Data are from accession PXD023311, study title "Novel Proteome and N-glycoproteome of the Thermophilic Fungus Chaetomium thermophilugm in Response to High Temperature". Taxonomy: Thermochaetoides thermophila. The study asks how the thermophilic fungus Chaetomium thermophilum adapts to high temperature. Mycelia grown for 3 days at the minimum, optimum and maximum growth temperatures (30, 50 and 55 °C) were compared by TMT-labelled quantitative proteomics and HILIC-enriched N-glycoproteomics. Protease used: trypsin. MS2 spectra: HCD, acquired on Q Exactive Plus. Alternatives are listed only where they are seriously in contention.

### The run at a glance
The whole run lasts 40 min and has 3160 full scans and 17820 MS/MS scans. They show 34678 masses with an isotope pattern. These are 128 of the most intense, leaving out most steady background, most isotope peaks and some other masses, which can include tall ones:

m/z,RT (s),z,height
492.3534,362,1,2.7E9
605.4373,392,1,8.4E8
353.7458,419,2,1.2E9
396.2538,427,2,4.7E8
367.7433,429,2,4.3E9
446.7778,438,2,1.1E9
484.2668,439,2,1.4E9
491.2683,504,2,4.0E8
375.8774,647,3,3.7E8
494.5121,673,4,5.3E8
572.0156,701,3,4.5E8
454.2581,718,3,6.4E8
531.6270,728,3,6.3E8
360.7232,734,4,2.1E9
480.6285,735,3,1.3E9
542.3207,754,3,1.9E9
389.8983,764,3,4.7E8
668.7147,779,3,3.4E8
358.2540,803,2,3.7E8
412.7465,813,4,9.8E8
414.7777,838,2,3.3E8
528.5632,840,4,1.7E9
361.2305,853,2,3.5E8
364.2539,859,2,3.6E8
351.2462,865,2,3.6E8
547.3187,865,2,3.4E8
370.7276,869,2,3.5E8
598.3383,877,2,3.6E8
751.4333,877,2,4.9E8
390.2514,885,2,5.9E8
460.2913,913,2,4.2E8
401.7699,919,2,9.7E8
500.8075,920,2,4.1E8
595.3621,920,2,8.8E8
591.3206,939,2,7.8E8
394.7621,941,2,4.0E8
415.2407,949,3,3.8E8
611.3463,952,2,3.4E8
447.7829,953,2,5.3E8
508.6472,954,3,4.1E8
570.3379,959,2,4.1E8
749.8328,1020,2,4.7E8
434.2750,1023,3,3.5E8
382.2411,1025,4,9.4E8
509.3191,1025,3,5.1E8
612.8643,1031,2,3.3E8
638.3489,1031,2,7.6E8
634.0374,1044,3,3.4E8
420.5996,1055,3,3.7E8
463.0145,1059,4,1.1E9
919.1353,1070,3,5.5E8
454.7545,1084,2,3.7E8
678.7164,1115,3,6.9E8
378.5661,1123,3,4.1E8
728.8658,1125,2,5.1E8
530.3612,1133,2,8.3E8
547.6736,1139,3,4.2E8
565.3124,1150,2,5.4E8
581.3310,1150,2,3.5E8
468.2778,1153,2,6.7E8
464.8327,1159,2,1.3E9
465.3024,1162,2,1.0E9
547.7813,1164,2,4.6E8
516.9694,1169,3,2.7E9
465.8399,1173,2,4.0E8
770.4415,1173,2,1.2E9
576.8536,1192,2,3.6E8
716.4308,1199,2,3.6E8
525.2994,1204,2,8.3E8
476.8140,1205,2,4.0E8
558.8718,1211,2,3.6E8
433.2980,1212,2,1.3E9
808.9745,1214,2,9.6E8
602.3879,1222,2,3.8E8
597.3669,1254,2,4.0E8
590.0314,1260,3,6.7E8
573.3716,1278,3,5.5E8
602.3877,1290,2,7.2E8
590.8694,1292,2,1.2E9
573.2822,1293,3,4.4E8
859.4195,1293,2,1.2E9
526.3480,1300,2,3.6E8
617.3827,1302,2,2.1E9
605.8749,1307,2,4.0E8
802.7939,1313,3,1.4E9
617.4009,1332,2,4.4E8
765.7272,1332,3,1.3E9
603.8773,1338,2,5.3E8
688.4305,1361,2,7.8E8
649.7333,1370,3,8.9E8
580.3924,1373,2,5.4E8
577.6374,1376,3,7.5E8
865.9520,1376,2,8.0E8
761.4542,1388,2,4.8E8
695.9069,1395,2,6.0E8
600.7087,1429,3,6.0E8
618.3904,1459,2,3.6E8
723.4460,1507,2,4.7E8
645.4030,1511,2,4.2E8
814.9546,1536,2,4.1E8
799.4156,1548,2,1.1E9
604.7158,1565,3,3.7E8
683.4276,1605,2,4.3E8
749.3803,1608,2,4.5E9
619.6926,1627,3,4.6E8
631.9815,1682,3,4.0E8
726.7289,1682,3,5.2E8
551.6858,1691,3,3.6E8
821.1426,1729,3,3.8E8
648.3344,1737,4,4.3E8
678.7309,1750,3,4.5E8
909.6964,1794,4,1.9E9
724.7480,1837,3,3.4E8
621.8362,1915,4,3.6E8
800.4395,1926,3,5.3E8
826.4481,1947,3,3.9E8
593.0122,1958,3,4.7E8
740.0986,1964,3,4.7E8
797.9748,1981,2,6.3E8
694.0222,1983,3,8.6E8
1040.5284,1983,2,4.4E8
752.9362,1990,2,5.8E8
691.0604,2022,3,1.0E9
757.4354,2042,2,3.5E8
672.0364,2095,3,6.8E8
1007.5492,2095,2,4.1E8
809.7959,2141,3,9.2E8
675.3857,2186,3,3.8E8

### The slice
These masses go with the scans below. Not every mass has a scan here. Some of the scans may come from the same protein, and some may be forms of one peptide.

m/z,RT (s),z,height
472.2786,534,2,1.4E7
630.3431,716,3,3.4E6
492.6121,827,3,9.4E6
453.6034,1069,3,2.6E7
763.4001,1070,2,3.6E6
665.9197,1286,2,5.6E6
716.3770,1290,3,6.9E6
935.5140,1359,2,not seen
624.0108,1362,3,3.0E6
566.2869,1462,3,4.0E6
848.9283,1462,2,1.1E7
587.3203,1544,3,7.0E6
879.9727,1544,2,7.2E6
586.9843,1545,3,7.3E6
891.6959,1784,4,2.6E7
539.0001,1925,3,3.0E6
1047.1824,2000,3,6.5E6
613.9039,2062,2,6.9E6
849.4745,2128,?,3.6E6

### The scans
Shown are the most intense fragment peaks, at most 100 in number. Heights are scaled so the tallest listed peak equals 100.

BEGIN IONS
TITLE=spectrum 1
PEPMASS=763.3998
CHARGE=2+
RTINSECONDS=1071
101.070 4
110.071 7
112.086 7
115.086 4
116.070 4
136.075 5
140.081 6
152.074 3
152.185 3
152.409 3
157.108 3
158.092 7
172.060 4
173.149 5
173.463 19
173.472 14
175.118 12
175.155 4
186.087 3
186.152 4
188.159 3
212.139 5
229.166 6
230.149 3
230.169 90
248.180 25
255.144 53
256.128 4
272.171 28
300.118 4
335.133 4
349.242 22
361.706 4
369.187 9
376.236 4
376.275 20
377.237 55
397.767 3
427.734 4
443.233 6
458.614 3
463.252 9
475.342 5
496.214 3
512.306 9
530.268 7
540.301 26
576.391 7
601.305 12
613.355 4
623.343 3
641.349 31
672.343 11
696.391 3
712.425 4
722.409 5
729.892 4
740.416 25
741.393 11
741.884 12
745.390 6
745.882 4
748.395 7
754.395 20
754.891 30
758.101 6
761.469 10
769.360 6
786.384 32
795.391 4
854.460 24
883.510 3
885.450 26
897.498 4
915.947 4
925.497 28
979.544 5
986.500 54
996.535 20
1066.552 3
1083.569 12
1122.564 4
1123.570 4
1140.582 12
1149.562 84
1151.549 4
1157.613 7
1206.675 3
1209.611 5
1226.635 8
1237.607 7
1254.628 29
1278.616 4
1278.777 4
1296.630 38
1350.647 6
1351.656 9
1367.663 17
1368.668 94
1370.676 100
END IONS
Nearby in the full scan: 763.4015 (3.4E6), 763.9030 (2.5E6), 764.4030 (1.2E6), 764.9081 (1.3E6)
Match: (tmt)-FYTVNAASGNPR (firm)
Labelled peaks: 112.086 = R-NH3 immonium | 136.075 = Y immonium | 157.108 = y1-H2O | 158.092 = y1-NH3 | 175.118 = y1 | 186.087 = int. NA | 230.169 = intact tag | 255.144 = y2-NH3 | 272.171 = y2 | 349.242 = a1 | 369.187 = y3-NH3 | 377.237 = b1 | 443.233 = y4 | 512.306 = a2 | 530.268 = y5 | 540.301 = b2 | 601.305 = y6 | 613.355 = a3 | 623.343 = b3-H2O | 641.349 = b3 | 672.343 = y7 | 712.425 = a4 | 722.409 = b4-H2O | 740.416 = b4 | 754.395 = precursor-H2O²⁺ | 754.891 = precursor-NH3²⁺ | 769.360 = y8-NH3 | 786.384 = y8 | 854.460 = b5 | 885.450 = y9 | 897.498 = a6 | 925.497 = b6 | 986.500 = y10 | 996.535 = b7 | 1083.569 = b8 | 1123.570 = b9-NH3 | 1140.582 = b9 | 1149.562 = y11 | 1226.635 = a10 | 1237.607 = b10-NH3 | 1254.628 = b10

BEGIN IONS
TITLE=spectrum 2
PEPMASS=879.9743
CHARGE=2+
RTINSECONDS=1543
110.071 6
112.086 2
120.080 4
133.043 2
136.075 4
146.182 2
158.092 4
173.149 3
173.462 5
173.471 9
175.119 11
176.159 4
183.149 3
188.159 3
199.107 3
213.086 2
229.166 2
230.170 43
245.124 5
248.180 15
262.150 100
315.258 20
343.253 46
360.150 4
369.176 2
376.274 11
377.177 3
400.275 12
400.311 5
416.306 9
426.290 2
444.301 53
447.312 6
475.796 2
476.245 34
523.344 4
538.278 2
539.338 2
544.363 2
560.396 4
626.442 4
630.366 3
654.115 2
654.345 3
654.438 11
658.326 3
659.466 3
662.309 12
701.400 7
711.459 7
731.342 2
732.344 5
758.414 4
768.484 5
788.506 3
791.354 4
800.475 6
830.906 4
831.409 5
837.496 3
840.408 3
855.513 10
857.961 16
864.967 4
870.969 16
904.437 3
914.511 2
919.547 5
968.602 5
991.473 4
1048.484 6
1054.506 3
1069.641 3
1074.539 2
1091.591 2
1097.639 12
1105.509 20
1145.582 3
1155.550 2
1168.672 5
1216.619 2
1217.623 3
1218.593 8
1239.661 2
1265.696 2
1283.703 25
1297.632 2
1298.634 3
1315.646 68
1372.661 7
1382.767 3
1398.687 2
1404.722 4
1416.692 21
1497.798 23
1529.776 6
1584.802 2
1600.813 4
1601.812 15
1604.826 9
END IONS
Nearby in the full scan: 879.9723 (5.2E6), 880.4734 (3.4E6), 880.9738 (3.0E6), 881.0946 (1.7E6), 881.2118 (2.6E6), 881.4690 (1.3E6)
Match: (tmt)-LTPLGGSLEADVDSR (firm)
Labelled peaks: 112.086 = R-NH3 immonium | 158.092 = y1-NH3 | 175.119 = y1 | 199.107 = int. TP | 230.170 = intact tag | 245.124 = y2-NH3 | 262.150 = y2 | 315.258 = a1 | 343.253 = b1 | 360.150 = y3-NH3 | 377.177 = y3 | 416.306 = a2 | 426.290 = b2-H2O | 444.301 = b2 | 476.245 = y4 | 523.344 = b3-H2O | 626.442 = a4 | 654.438 = b4 | 658.326 = y13²⁺ | 662.309 = y6 | 711.459 = b5 | 768.484 = b6 | 791.354 = y7 | 837.496 = b7-H2O | 855.513 = b7 | 870.969 = precursor-H2O²⁺ | 904.437 = y8 | 968.602 = b8 | 991.473 = y9 | 1048.484 = y10 | 1069.641 = a9 | 1097.639 = b9 | 1105.509 = y11 | 1168.672 = b10 | 1218.593 = y12 | 1265.696 = b11-H2O | 1283.703 = b11 | 1297.632 = y13-H2O | 1298.634 = y13-H2O+i | 1315.646 = y13 | 1382.767 = b12 | 1398.687 = y14-H2O | 1416.692 = y14 | 1497.798 = b13

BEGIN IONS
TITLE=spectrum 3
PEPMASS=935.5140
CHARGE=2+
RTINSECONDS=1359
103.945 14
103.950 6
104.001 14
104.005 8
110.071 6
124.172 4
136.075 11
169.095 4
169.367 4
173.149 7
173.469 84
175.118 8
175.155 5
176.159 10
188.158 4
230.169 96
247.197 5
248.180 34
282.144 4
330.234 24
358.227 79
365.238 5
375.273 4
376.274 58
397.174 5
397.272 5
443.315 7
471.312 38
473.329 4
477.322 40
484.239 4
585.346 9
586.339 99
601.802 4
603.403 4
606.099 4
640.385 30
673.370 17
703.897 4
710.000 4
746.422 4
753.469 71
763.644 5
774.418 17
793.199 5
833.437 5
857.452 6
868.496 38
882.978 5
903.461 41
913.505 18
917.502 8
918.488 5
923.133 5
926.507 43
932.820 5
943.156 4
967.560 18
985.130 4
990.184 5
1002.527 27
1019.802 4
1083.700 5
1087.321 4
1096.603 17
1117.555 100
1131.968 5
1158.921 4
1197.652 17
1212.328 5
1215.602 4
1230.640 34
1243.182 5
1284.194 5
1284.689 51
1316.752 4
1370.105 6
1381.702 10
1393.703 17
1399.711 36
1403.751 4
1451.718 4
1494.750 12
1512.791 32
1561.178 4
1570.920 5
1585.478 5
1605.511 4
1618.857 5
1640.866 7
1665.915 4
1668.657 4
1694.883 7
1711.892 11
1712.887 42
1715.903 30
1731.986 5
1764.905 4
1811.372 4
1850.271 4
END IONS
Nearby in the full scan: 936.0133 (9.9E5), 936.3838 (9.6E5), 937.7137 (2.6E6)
Match: (tmt)-QIDSTEVDLYTK(tmt) (firm)
Labelled peaks: 136.075 = Y immonium | 230.169 = intact tag | 330.234 = a1 | 358.227 = b1 | 376.274 = y1 | 443.315 = a2 | 471.312 = b2 | 477.322 = y2 | 586.339 = b3 | 640.385 = y3 | 673.370 = b4 | 746.422 = a5 | 753.469 = y4 | 774.418 = b5 | 868.496 = y5 | 903.461 = b6 | 926.507 = precursor-H2O²⁺ | 967.560 = y6 | 1002.527 = b7 | 1096.603 = y7 | 1117.555 = b8 | 1197.652 = y8 | 1230.640 = b9 | 1284.689 = y9 | 1381.702 = y10-H2O | 1393.703 = b10 | 1399.711 = y10 | 1494.750 = b11 | 1512.791 = y11

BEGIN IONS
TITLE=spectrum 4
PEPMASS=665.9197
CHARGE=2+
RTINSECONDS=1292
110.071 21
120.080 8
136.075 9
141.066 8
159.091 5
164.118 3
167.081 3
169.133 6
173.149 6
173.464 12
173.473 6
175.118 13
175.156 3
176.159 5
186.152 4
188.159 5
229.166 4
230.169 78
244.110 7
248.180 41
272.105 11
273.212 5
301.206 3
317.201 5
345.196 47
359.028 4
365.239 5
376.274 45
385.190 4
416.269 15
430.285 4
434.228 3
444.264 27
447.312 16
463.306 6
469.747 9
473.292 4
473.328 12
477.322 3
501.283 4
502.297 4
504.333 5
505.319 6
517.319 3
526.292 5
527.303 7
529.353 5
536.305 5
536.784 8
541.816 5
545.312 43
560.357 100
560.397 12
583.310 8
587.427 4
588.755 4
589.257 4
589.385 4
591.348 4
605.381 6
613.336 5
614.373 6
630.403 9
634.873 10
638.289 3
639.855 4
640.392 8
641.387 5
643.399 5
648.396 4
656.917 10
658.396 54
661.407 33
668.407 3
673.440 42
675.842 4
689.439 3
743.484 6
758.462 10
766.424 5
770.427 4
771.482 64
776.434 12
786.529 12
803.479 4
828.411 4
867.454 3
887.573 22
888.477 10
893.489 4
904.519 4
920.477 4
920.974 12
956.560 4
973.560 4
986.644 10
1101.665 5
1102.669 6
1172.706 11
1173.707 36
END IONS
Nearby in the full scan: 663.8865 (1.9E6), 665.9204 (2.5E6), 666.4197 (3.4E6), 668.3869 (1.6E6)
Match: (tmt)-DVTILPSK(tmt) (firm)
Labelled peaks: 230.169 = intact tag | 317.201 = a1 | 345.196 = b1 | 376.274 = y1 | 416.269 = a2 | 444.264 = b2 | 463.306 = y2 | 517.319 = a3 | 527.303 = b3-H2O | 545.312 = b3 | 560.357 = y3 | 630.403 = a4 | 656.917 = precursor-H2O²⁺ | 658.396 = b4 | 673.440 = y4 | 743.484 = a5 | 771.482 = b5 | 786.529 = y5 | 887.573 = y6 | 986.644 = y7

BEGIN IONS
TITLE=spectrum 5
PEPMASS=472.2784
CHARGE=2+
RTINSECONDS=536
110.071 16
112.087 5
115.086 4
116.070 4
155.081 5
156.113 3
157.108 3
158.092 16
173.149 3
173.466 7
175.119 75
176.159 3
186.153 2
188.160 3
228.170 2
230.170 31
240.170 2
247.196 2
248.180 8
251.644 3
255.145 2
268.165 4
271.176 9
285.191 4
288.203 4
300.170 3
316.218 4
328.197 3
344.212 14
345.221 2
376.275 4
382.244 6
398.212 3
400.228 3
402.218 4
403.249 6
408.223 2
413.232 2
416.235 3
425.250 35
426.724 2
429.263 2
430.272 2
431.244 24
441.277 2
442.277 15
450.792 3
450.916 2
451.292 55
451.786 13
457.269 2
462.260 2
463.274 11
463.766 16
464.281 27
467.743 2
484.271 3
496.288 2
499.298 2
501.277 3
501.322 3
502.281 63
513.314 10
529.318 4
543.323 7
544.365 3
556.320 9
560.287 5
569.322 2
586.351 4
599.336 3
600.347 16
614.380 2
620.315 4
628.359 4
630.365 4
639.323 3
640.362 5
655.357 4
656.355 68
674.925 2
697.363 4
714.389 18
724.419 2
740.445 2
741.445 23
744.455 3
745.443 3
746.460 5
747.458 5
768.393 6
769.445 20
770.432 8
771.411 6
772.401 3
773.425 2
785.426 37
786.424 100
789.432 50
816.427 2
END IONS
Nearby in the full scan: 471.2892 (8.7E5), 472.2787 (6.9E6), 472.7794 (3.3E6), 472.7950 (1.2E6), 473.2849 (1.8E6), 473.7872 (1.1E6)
Match: (tmt)-NSAPGLR (firm)
Labelled peaks: 112.087 = R-NH3 immonium | 155.081 = int. PG | 157.108 = y1-H2O | 158.092 = y1-NH3 | 175.119 = y1 | 230.170 = intact tag | 268.165 = int. PGL | 271.176 = y2-NH3 | 288.203 = y2 | 316.218 = a1 | 328.197 = y3-NH3 | 344.212 = b1 | 345.221 = y3 | 403.249 = a2 | 413.232 = b2-H2O | 425.250 = y4-NH3 | 431.244 = b2 | 442.277 = y4 | 463.274 = precursor-H2O²⁺ | 463.766 = precursor-NH3²⁺ | 484.271 = b3-H2O | 496.288 = y5-NH3 | 502.281 = b3 | 513.314 = y5 | 599.336 = b4 | 600.347 = y6 | 628.359 = a5 | 639.323 = b5-NH3 | 656.355 = b5 | 741.445 = a6 | 769.445 = b6

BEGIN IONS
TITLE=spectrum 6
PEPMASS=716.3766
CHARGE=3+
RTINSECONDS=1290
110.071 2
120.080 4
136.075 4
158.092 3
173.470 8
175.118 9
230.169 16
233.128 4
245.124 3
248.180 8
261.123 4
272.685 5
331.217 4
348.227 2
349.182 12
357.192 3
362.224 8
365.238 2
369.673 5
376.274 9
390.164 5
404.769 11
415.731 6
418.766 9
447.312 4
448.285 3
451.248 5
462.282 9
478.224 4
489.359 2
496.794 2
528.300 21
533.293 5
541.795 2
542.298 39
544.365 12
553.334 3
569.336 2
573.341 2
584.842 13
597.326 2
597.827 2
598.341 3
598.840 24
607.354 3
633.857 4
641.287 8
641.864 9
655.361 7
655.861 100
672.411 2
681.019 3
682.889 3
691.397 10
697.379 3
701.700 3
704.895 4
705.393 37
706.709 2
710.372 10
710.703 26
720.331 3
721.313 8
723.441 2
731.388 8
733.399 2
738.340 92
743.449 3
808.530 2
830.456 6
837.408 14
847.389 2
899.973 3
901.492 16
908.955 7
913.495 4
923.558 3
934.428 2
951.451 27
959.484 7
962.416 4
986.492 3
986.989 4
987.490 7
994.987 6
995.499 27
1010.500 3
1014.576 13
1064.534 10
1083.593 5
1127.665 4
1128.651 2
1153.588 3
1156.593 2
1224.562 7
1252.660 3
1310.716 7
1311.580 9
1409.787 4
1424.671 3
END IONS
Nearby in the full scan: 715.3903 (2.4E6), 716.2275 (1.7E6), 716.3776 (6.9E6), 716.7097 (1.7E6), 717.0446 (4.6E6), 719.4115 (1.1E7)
Match: TK(tmt)TYISC(cam)INVPYESSR (good)
Labelled peaks: 136.075 = Y immonium | 158.092 = y1-NH3 | 175.118 = y1 | 230.169 = intact tag | 233.128 = int. PY-CO | 245.124 = y2-NH3 | 261.123 = int. PY | 349.182 = y3 | 369.673 = y6²⁺ | 390.164 = int. PYE | 462.282 = b6²⁺ | 478.224 = y4 | 533.293 = b7-H2O²⁺ | 542.298 = b7²⁺ | 598.840 = b8²⁺ | 641.287 = y5 | 655.861 = b9²⁺ | 705.393 = b10²⁺ | 710.372 = precursor-H2O³⁺ | 710.703 = precursor-NH3³⁺ | 720.331 = y6-H2O | 721.313 = y6-NH3 | 738.340 = y6 | 837.408 = y7 | 899.973 = b13²⁺ | 923.558 = b6 | 934.428 = y8-NH3 | 951.451 = y8 | 986.989 = b15²⁺ | 987.490 = b15²⁺+i | 1064.534 = y9 | 1224.562 = y10 | 1310.716 = b9 | 1311.580 = y11 | 1409.787 = b10 | 1424.671 = y12

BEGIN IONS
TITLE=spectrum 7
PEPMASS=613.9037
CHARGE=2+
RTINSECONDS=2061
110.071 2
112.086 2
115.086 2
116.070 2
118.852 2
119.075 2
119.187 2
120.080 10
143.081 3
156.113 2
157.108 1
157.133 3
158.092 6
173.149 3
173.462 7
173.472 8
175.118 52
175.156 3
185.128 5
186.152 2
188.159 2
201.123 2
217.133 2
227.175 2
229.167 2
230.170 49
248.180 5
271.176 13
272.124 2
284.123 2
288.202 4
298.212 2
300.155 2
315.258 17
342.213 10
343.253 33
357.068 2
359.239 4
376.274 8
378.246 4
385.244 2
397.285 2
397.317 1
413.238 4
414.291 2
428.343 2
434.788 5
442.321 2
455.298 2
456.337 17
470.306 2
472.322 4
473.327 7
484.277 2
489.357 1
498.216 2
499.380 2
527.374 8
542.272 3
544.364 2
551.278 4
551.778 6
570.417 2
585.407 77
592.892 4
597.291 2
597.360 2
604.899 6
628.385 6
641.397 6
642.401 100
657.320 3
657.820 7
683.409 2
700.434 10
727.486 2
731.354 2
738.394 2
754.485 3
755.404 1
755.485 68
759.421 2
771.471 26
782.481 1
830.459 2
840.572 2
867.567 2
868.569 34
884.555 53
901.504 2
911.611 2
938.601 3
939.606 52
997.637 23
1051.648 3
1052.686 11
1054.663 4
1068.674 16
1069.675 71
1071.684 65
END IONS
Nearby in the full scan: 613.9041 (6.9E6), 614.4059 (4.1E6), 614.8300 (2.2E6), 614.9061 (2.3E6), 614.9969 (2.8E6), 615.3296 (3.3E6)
Match: (tmt)-LLADIIAIR (firm)
Labelled peaks: 112.086 = R-NH3 immonium | 157.108 = y1-H2O | 157.133 = int. LA-CO | 158.092 = y1-NH3 | 175.118 = y1 | 185.128 = int. LA | 227.175 = int. II | 230.170 = intact tag | 271.176 = y2-NH3 | 288.202 = y2 | 298.212 = int. IIA | 300.155 = int. LAD | 315.258 = a1 | 342.213 = y3-NH3 | 343.253 = b1 | 359.239 = y3 | 413.238 = int. LADI | 428.343 = a2 | 455.298 = y4-NH3 | 456.337 = b2 | 472.322 = y4 | 499.380 = a3 | 527.374 = b3 | 585.407 = y5 | 604.899 = precursor-H2O²⁺ | 642.401 = b4 | 683.409 = y6-NH3 | 700.434 = y6 | 727.486 = a5 | 755.485 = b5 | 771.471 = y7 | 840.572 = a6 | 868.569 = b6 | 884.555 = y8 | 911.611 = a7 | 939.606 = b7 | 1052.686 = b8

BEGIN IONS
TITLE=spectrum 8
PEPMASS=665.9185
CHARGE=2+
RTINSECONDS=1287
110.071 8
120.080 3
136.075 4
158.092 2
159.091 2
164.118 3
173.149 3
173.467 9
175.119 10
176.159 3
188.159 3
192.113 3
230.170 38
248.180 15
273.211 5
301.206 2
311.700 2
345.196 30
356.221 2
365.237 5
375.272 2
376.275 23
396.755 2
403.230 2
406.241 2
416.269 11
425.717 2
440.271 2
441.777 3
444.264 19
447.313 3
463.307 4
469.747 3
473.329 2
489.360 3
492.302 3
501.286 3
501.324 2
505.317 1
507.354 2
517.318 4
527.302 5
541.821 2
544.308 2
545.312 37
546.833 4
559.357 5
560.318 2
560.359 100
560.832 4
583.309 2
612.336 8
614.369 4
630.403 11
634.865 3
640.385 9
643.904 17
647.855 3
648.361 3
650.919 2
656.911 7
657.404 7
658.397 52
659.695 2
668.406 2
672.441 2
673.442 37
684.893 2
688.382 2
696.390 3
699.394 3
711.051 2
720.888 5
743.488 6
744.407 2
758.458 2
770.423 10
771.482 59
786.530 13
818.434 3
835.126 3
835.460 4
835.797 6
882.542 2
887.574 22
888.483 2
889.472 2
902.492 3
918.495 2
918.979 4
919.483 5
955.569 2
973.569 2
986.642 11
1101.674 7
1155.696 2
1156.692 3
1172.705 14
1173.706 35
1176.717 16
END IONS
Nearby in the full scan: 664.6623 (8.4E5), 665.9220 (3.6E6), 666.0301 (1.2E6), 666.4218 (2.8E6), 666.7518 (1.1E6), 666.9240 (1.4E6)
Same precursor as scan 4 and at about the same time. The peaks in common include that scan's b5, y1, y2, y3, y4, y5, y6 and y7.
Match: (tmt)-DVTILPSK(tmt) (firm)
Labelled peaks: 230.170 = intact tag | 345.196 = b1 | 376.275 = y1 | 416.269 = a2 | 444.264 = b2 | 463.307 = y2 | 517.318 = a3 | 527.302 = b3-H2O | 545.312 = b3 | 560.359 = y3 | 630.403 = a4 | 640.385 = b4-H2O | 656.911 = precursor-H2O²⁺ | 657.404 = precursor-NH3²⁺ | 658.397 = b4 | 673.442 = y4 | 743.488 = a5 | 771.482 = b5 | 786.530 = y5 | 887.574 = y6 | 955.569 = b7 | 986.642 = y7

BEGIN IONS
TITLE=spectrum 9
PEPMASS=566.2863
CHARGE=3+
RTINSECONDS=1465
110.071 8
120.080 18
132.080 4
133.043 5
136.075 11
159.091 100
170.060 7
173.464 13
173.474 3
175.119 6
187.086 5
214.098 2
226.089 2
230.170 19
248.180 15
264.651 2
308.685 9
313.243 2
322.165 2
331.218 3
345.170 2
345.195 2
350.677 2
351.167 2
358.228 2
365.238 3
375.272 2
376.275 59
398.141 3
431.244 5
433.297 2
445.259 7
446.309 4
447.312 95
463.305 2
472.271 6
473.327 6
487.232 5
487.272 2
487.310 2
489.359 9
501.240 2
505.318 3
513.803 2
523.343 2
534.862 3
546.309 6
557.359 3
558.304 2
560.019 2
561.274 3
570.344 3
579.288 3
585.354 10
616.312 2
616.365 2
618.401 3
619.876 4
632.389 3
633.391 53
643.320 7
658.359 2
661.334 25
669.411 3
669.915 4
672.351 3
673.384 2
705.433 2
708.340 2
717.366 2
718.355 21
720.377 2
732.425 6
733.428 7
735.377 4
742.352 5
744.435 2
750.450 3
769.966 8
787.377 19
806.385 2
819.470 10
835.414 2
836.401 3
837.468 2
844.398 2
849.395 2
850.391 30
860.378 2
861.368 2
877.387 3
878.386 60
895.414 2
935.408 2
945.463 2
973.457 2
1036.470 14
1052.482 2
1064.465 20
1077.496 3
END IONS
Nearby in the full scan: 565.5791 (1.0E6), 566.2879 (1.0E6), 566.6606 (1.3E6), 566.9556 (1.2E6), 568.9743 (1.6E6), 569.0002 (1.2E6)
Match: (tmt)-TNTDGC(cam)WWAK(tmt) (firm)
Labelled peaks: 133.043 = C(cam) immonium | 159.091 = W immonium | 230.170 = intact tag | 308.685 = y3-NH3²⁺ | 331.218 = b1 | 376.275 = y1 | 445.259 = b2 | 447.312 = y2 | 546.309 = b3 | 616.365 = y3-NH3 | 633.391 = y3 | 643.320 = b4-H2O | 661.334 = b4 | 718.355 = b5 | 819.470 = y4 | 850.391 = a6 | 860.378 = b6-H2O | 878.386 = b6 | 1036.470 = a7 | 1064.465 = b7

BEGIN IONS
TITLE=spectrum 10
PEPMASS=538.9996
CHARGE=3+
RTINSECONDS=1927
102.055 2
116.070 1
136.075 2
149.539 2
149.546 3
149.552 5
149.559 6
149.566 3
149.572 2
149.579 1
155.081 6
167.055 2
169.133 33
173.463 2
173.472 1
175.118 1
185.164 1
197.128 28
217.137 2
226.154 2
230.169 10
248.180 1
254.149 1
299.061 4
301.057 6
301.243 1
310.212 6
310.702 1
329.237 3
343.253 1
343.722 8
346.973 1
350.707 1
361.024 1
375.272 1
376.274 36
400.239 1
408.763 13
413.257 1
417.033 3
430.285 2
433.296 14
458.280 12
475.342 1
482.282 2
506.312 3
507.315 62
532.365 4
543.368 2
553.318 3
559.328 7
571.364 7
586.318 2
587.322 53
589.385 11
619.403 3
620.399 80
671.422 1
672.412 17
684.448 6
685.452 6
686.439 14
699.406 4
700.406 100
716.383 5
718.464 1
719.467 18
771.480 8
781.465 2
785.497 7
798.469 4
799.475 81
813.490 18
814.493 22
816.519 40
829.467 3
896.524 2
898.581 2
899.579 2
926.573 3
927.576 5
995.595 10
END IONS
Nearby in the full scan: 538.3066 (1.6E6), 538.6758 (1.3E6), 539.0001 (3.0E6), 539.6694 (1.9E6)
Match: (tmt)-VEELVPVIMK(tmt) (firm)
Labelled peaks: 102.055 = E immonium | 169.133 = int. VP-CO | 197.128 = int. VP | 230.169 = intact tag | 301.243 = a1 | 310.212 = int. LVP | 310.702 = y3²⁺ | 329.237 = b1 | 376.274 = y1 | 408.763 = y5²⁺ | 430.285 = a2 | 458.280 = b2 | 507.315 = y2 | 559.328 = a3 | 587.322 = b3 | 620.399 = y3 | 672.412 = a4 | 700.406 = b4 | 719.467 = y4 | 771.480 = a5 | 781.465 = b5-H2O | 799.475 = b5 | 816.519 = y5 | 896.524 = b6 | 995.595 = b7

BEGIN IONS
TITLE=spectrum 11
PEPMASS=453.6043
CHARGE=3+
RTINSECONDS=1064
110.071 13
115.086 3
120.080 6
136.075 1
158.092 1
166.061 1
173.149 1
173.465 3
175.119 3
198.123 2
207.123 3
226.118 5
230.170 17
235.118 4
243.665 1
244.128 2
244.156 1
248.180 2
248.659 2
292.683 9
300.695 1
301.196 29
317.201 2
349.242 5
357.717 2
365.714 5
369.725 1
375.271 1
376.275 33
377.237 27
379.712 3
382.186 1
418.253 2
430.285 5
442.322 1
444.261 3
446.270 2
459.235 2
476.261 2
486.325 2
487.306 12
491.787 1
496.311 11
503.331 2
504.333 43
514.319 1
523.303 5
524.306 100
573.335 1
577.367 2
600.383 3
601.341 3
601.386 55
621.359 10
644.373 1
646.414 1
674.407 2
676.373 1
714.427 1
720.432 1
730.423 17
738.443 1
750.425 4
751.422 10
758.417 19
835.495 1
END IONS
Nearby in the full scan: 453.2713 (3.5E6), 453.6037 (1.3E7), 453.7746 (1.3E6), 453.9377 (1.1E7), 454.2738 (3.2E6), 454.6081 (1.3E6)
Match: (tmt)-FFPHPQK(tmt) (firm)
Labelled peaks: 110.071 = H immonium | 120.080 = F immonium | 198.123 = int. PQ-CO | 207.123 = int. PH-CO | 226.118 = int. PQ | 230.170 = intact tag | 235.118 = int. PH | 244.156 = y2-NH3²⁺ | 292.683 = y3-NH3²⁺ | 301.196 = y3²⁺ | 349.242 = a1 | 369.725 = y4²⁺ | 376.275 = y1 | 377.237 = b1 | 379.712 = b4²⁺ | 382.186 = int. FPH | 418.253 = y5²⁺ | 486.325 = y2-H2O | 487.306 = y2-NH3 | 491.787 = y6²⁺ | 496.311 = a2 | 504.333 = y2 | 524.306 = b2 | 601.386 = y3 | 621.359 = b3 | 720.432 = y4-H2O | 730.423 = a4 | 738.443 = y4 | 758.417 = b4 | 835.495 = y5

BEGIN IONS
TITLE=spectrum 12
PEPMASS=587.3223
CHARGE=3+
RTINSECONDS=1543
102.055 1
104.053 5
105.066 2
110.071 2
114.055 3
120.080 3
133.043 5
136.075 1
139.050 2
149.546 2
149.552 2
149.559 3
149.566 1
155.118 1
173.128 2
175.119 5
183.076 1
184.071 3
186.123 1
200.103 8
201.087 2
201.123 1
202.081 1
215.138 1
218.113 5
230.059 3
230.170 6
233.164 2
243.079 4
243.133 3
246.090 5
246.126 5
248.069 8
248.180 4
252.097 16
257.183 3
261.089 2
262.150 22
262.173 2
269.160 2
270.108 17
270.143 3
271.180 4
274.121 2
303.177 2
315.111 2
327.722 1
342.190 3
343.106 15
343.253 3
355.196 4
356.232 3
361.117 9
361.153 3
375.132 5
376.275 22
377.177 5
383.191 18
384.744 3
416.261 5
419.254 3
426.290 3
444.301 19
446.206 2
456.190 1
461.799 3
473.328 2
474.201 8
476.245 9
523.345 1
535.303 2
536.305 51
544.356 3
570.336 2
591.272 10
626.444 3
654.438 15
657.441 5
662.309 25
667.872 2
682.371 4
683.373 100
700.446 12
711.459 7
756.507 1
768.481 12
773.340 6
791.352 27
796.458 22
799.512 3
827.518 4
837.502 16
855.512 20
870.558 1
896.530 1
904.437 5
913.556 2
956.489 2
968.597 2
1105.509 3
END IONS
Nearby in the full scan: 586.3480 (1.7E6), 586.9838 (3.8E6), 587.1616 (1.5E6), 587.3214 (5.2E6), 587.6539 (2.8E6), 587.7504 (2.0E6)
Match: (tmt)-LTPLGGSLEADVDSR as its M+1 isotope (good)
Labelled peaks: 102.055 = E immonium | 175.119 = y1 | 184.071 = int. GGS-H2O | 202.081 = int. GGS | 230.170 = intact tag | 262.150 = y2 | 343.253 = b1 | 377.177 = y3 | 426.290 = b2-H2O | 444.301 = b2 | 476.245 = y4 | 523.345 = b3-H2O | 591.272 = y5 | 626.444 = a4 | 654.438 = b4 | 662.309 = y6 | 711.459 = b5 | 768.481 = b6 | 773.340 = y7-H2O | 791.352 = y7 | 827.518 = a7 | 837.502 = b7-H2O | 855.512 = b7 | 904.437 = y8 | 968.597 = b8 | 1105.509 = y11

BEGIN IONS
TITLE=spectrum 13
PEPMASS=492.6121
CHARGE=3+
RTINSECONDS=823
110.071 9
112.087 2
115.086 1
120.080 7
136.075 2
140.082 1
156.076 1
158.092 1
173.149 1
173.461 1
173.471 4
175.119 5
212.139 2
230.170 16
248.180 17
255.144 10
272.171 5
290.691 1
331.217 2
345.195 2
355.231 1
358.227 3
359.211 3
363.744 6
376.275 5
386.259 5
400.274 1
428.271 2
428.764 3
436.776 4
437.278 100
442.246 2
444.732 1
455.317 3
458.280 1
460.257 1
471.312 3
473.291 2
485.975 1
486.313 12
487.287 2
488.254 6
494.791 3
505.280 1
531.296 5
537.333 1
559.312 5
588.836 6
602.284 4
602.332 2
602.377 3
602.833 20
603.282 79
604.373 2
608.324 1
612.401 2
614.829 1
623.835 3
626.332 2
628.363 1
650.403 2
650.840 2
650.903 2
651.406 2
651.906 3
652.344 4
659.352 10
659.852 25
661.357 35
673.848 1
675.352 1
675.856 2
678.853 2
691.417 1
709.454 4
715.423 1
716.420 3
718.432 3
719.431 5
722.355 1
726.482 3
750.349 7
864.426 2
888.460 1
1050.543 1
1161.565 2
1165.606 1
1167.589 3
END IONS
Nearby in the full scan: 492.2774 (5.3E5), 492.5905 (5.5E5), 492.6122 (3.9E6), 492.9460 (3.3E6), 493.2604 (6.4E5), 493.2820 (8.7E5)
Match: (tmt)-EEDFPK(tmt)PR (firm)
Labelled peaks: 112.087 = R-NH3 immonium | 120.080 = F immonium | 158.092 = y1-NH3 | 175.119 = y1 | 230.170 = intact tag | 255.144 = y2-NH3 | 272.171 = y2 | 331.217 = a1 | 355.231 = y4-NH3²⁺ | 359.211 = b1 | 363.744 = y4²⁺ | 428.764 = y5-NH3²⁺ | 437.278 = y5²⁺ | 455.317 = int. PK(tmt) | 460.257 = a2 | 488.254 = b2 | 494.791 = y6²⁺ | 559.312 = y7²⁺ | 602.833 = b6²⁺ | 603.282 = b3 | 612.401 = y3-NH3 | 709.454 = y4-NH3 | 722.355 = a4 | 726.482 = y4 | 750.349 = b4

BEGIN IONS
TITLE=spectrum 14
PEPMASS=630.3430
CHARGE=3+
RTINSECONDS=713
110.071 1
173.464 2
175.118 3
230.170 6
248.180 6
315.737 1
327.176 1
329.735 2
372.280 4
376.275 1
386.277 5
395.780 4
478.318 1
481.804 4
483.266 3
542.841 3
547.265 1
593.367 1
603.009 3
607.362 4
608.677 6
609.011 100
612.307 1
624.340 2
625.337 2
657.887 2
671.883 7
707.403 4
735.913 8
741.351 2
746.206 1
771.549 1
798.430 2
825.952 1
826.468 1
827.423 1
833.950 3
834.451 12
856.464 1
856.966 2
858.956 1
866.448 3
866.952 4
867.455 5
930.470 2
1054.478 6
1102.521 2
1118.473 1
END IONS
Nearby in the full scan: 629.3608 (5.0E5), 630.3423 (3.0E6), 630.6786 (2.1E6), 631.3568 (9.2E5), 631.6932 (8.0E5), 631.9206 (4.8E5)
Match: (tmt)-AK(tmt)LPSEEEAGPM(ox)R (firm)
Labelled peaks: 175.118 = y1 | 230.170 = intact tag | 329.735 = b2²⁺ | 386.277 = b3²⁺ | 478.318 = b5²⁺ | 483.266 = y5-CH4SO | 542.841 = b6²⁺ | 547.265 = y5 | 607.362 = b7²⁺ | 609.011 = precursor-CH4SO³⁺ | 612.307 = y6-CH4SO | 624.340 = precursor-H2O³⁺ | 671.883 = b8²⁺ | 707.403 = b9²⁺ | 735.913 = b10²⁺ | 741.351 = y7-CH4SO | 771.549 = b3 | 1054.478 = y10-CH4SO | 1118.473 = y10

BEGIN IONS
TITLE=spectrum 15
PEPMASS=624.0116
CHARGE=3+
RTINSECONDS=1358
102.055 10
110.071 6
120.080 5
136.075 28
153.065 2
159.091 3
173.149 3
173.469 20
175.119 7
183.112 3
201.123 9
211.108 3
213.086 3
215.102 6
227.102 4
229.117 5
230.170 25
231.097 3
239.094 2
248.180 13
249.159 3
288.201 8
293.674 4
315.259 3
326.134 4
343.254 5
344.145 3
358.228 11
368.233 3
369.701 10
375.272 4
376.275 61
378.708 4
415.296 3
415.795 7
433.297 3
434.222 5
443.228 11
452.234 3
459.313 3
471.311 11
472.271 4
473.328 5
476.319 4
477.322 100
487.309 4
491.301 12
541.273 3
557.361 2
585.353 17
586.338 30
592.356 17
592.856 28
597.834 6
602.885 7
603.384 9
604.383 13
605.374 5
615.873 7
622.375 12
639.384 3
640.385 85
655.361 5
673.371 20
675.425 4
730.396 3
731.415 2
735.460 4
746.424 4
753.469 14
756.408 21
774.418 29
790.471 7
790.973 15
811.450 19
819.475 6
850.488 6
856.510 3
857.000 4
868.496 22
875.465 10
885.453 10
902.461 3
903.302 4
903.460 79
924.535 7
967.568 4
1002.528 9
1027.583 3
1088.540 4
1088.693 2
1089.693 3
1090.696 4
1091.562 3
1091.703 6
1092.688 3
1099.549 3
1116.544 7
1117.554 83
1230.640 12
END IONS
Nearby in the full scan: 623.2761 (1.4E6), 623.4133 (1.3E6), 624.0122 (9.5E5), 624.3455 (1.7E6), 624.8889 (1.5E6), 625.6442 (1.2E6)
Same neutral mass as scan 3, at another charge and at about the same time. Recurring here: that scan's b8, b9, y1, y2, y3, y4, y5 and y6.
Match: (tmt)-QIDSTEVDLYTK(tmt) (firm)
Labelled peaks: 102.055 = E immonium | 136.075 = Y immonium | 201.123 = int. ID-CO | 213.086 = int. TE-H2O | 215.102 = int. VD | 229.117 = int. ID | 230.170 = intact tag | 231.097 = int. TE | 326.134 = int. EVD-H2O | 344.145 = int. EVD | 358.228 = b1 | 368.233 = y4-H2O²⁺ | 376.275 = y1 | 459.313 = y2-H2O | 471.311 = b2 | 477.322 = y2 | 586.338 = b3 | 622.375 = y3-H2O | 640.385 = y3 | 655.361 = b4-H2O | 673.371 = b4 | 735.460 = y4-H2O | 746.424 = a5 | 753.469 = y4 | 756.408 = b5-H2O | 774.418 = b5 | 850.488 = y5-H2O | 868.496 = y5 | 875.465 = a6 | 885.453 = b6-H2O | 903.460 = b6 | 967.568 = y6 | 1002.528 = b7 | 1099.549 = b8-H2O | 1117.554 = b8 | 1230.640 = b9

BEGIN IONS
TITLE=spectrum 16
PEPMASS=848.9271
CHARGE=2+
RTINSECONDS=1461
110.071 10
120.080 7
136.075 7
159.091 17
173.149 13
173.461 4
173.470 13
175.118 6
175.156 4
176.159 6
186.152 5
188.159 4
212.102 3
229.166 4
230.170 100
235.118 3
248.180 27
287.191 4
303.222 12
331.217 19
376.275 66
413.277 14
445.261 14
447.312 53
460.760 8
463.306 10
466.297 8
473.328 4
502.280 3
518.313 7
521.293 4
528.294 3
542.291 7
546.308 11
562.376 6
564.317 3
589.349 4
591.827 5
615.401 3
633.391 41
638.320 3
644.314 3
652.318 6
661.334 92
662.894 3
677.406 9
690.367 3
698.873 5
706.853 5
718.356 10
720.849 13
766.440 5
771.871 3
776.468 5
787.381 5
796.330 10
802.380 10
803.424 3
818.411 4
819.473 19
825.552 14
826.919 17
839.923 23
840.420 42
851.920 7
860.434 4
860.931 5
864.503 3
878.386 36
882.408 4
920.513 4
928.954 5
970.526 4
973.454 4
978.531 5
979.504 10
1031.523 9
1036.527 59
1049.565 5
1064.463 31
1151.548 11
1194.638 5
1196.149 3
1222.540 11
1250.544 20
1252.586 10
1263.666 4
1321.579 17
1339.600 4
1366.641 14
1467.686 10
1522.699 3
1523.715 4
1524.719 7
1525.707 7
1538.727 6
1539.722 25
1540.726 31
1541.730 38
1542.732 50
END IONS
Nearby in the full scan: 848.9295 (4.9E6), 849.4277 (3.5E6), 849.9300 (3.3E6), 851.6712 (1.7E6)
The same neutral mass as scan 9, at another charge and at about the same time. Shared peaks include that scan's b4, b5, b6, b7, y1, y2, y3 and y4.
Match: (tmt)-TNTDGC(cam)WWAK(tmt) (firm)
Labelled peaks: 159.091 = W immonium | 230.170 = intact tag | 303.222 = a1 | 331.217 = b1 | 376.275 = y1 | 445.261 = b2 | 447.312 = y2 | 518.313 = a3 | 528.294 = b3-H2O | 546.308 = b3 | 633.391 = y3 | 661.334 = b4 | 718.356 = b5 | 819.473 = y4 | 839.923 = precursor-H2O²⁺ | 840.420 = precursor-NH3²⁺ | 878.386 = b6 | 979.504 = y5 | 1036.527 = y6 | 1064.463 = b7 | 1151.548 = y7 | 1250.544 = b8 | 1252.586 = y8 | 1321.579 = b9 | 1366.641 = y9

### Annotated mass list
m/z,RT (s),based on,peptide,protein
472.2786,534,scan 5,(tmt)-NSAPGLR,KH RNA-binding domain-containing protein (G0S8E3)
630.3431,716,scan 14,(tmt)-AK(tmt)LPSEEEAGPM(ox)R,ubiquitinyl hydrolase 1 (G0SF90)
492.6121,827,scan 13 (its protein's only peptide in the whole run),(tmt)-EEDFPK(tmt)PR,WH2 domain-containing protein (G0SEX5) (rests on one peptide)
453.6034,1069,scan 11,(tmt)-FFPHPQK(tmt),ubiquitinyl hydrolase 1 (G0SF90)
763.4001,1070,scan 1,(tmt)-FYTVNAASGNPR,ubiquitinyl hydrolase 1 (G0SF90)
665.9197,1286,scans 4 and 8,(tmt)-DVTILPSK(tmt),KH RNA-binding domain-containing protein (G0S8E3)
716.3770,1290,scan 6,TK(tmt)TYISC(cam)INVPYESSR,ubiquitinyl hydrolase 1 (G0SF90)
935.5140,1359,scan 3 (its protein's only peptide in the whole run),(tmt)-QIDSTEVDLYTK(tmt),Pre-mRNA-processing factor 39 (G0SBM8) (rests on one peptide)
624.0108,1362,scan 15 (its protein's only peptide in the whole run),(tmt)-QIDSTEVDLYTK(tmt),Pre-mRNA-processing factor 39 (G0SBM8) (rests on one peptide)
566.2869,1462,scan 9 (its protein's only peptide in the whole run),(tmt)-TNTDGC(cam)WWAK(tmt),Vacuolar protein sorting/targeting protein 10 (G0S0A2) (rests on one peptide)
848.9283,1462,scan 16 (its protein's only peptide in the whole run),(tmt)-TNTDGC(cam)WWAK(tmt),Vacuolar protein sorting/targeting protein 10 (G0S0A2) (rests on one peptide)
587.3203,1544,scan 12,(tmt)-LTPLGGSLEADVDSR as its M+1 isotope,KH RNA-binding domain-containing protein (G0S8E3)
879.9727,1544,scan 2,(tmt)-LTPLGGSLEADVDSR,KH RNA-binding domain-containing protein (G0S8E3)
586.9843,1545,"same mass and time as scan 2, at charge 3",(tmt)-LTPLGGSLEADVDSR,KH RNA-binding domain-containing protein (G0S8E3)
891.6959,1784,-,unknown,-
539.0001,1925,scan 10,(tmt)-VEELVPVIMK(tmt),ubiquitinyl hydrolase 1 (G0SF90)
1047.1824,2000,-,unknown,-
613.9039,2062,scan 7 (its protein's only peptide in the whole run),(tmt)-LLADIIAIR,Trafficking protein particle complex subunit 11 domain-containing protein (G0SAM9) (rests on one peptide)
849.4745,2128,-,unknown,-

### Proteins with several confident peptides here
- Scans 1, 6, 10, 11 and 14: 5 peptides of ubiquitinyl hydrolase 1 (CTHT_0061210, G0SF90, Chaetomium thermophilum). These scans cover residues 368-383, 784-793, 887-893, 932-943 and 1033-1045 of its 1195 residues.
- Scans 2, 4, 5, 8 and 12: 3 peptides of KH RNA-binding domain-containing protein (CTHT_0029580, G0S8E3, Chaetomium thermophilum). These scans cover residues 216-230, 352-359 and 775-781 of its 983 residues.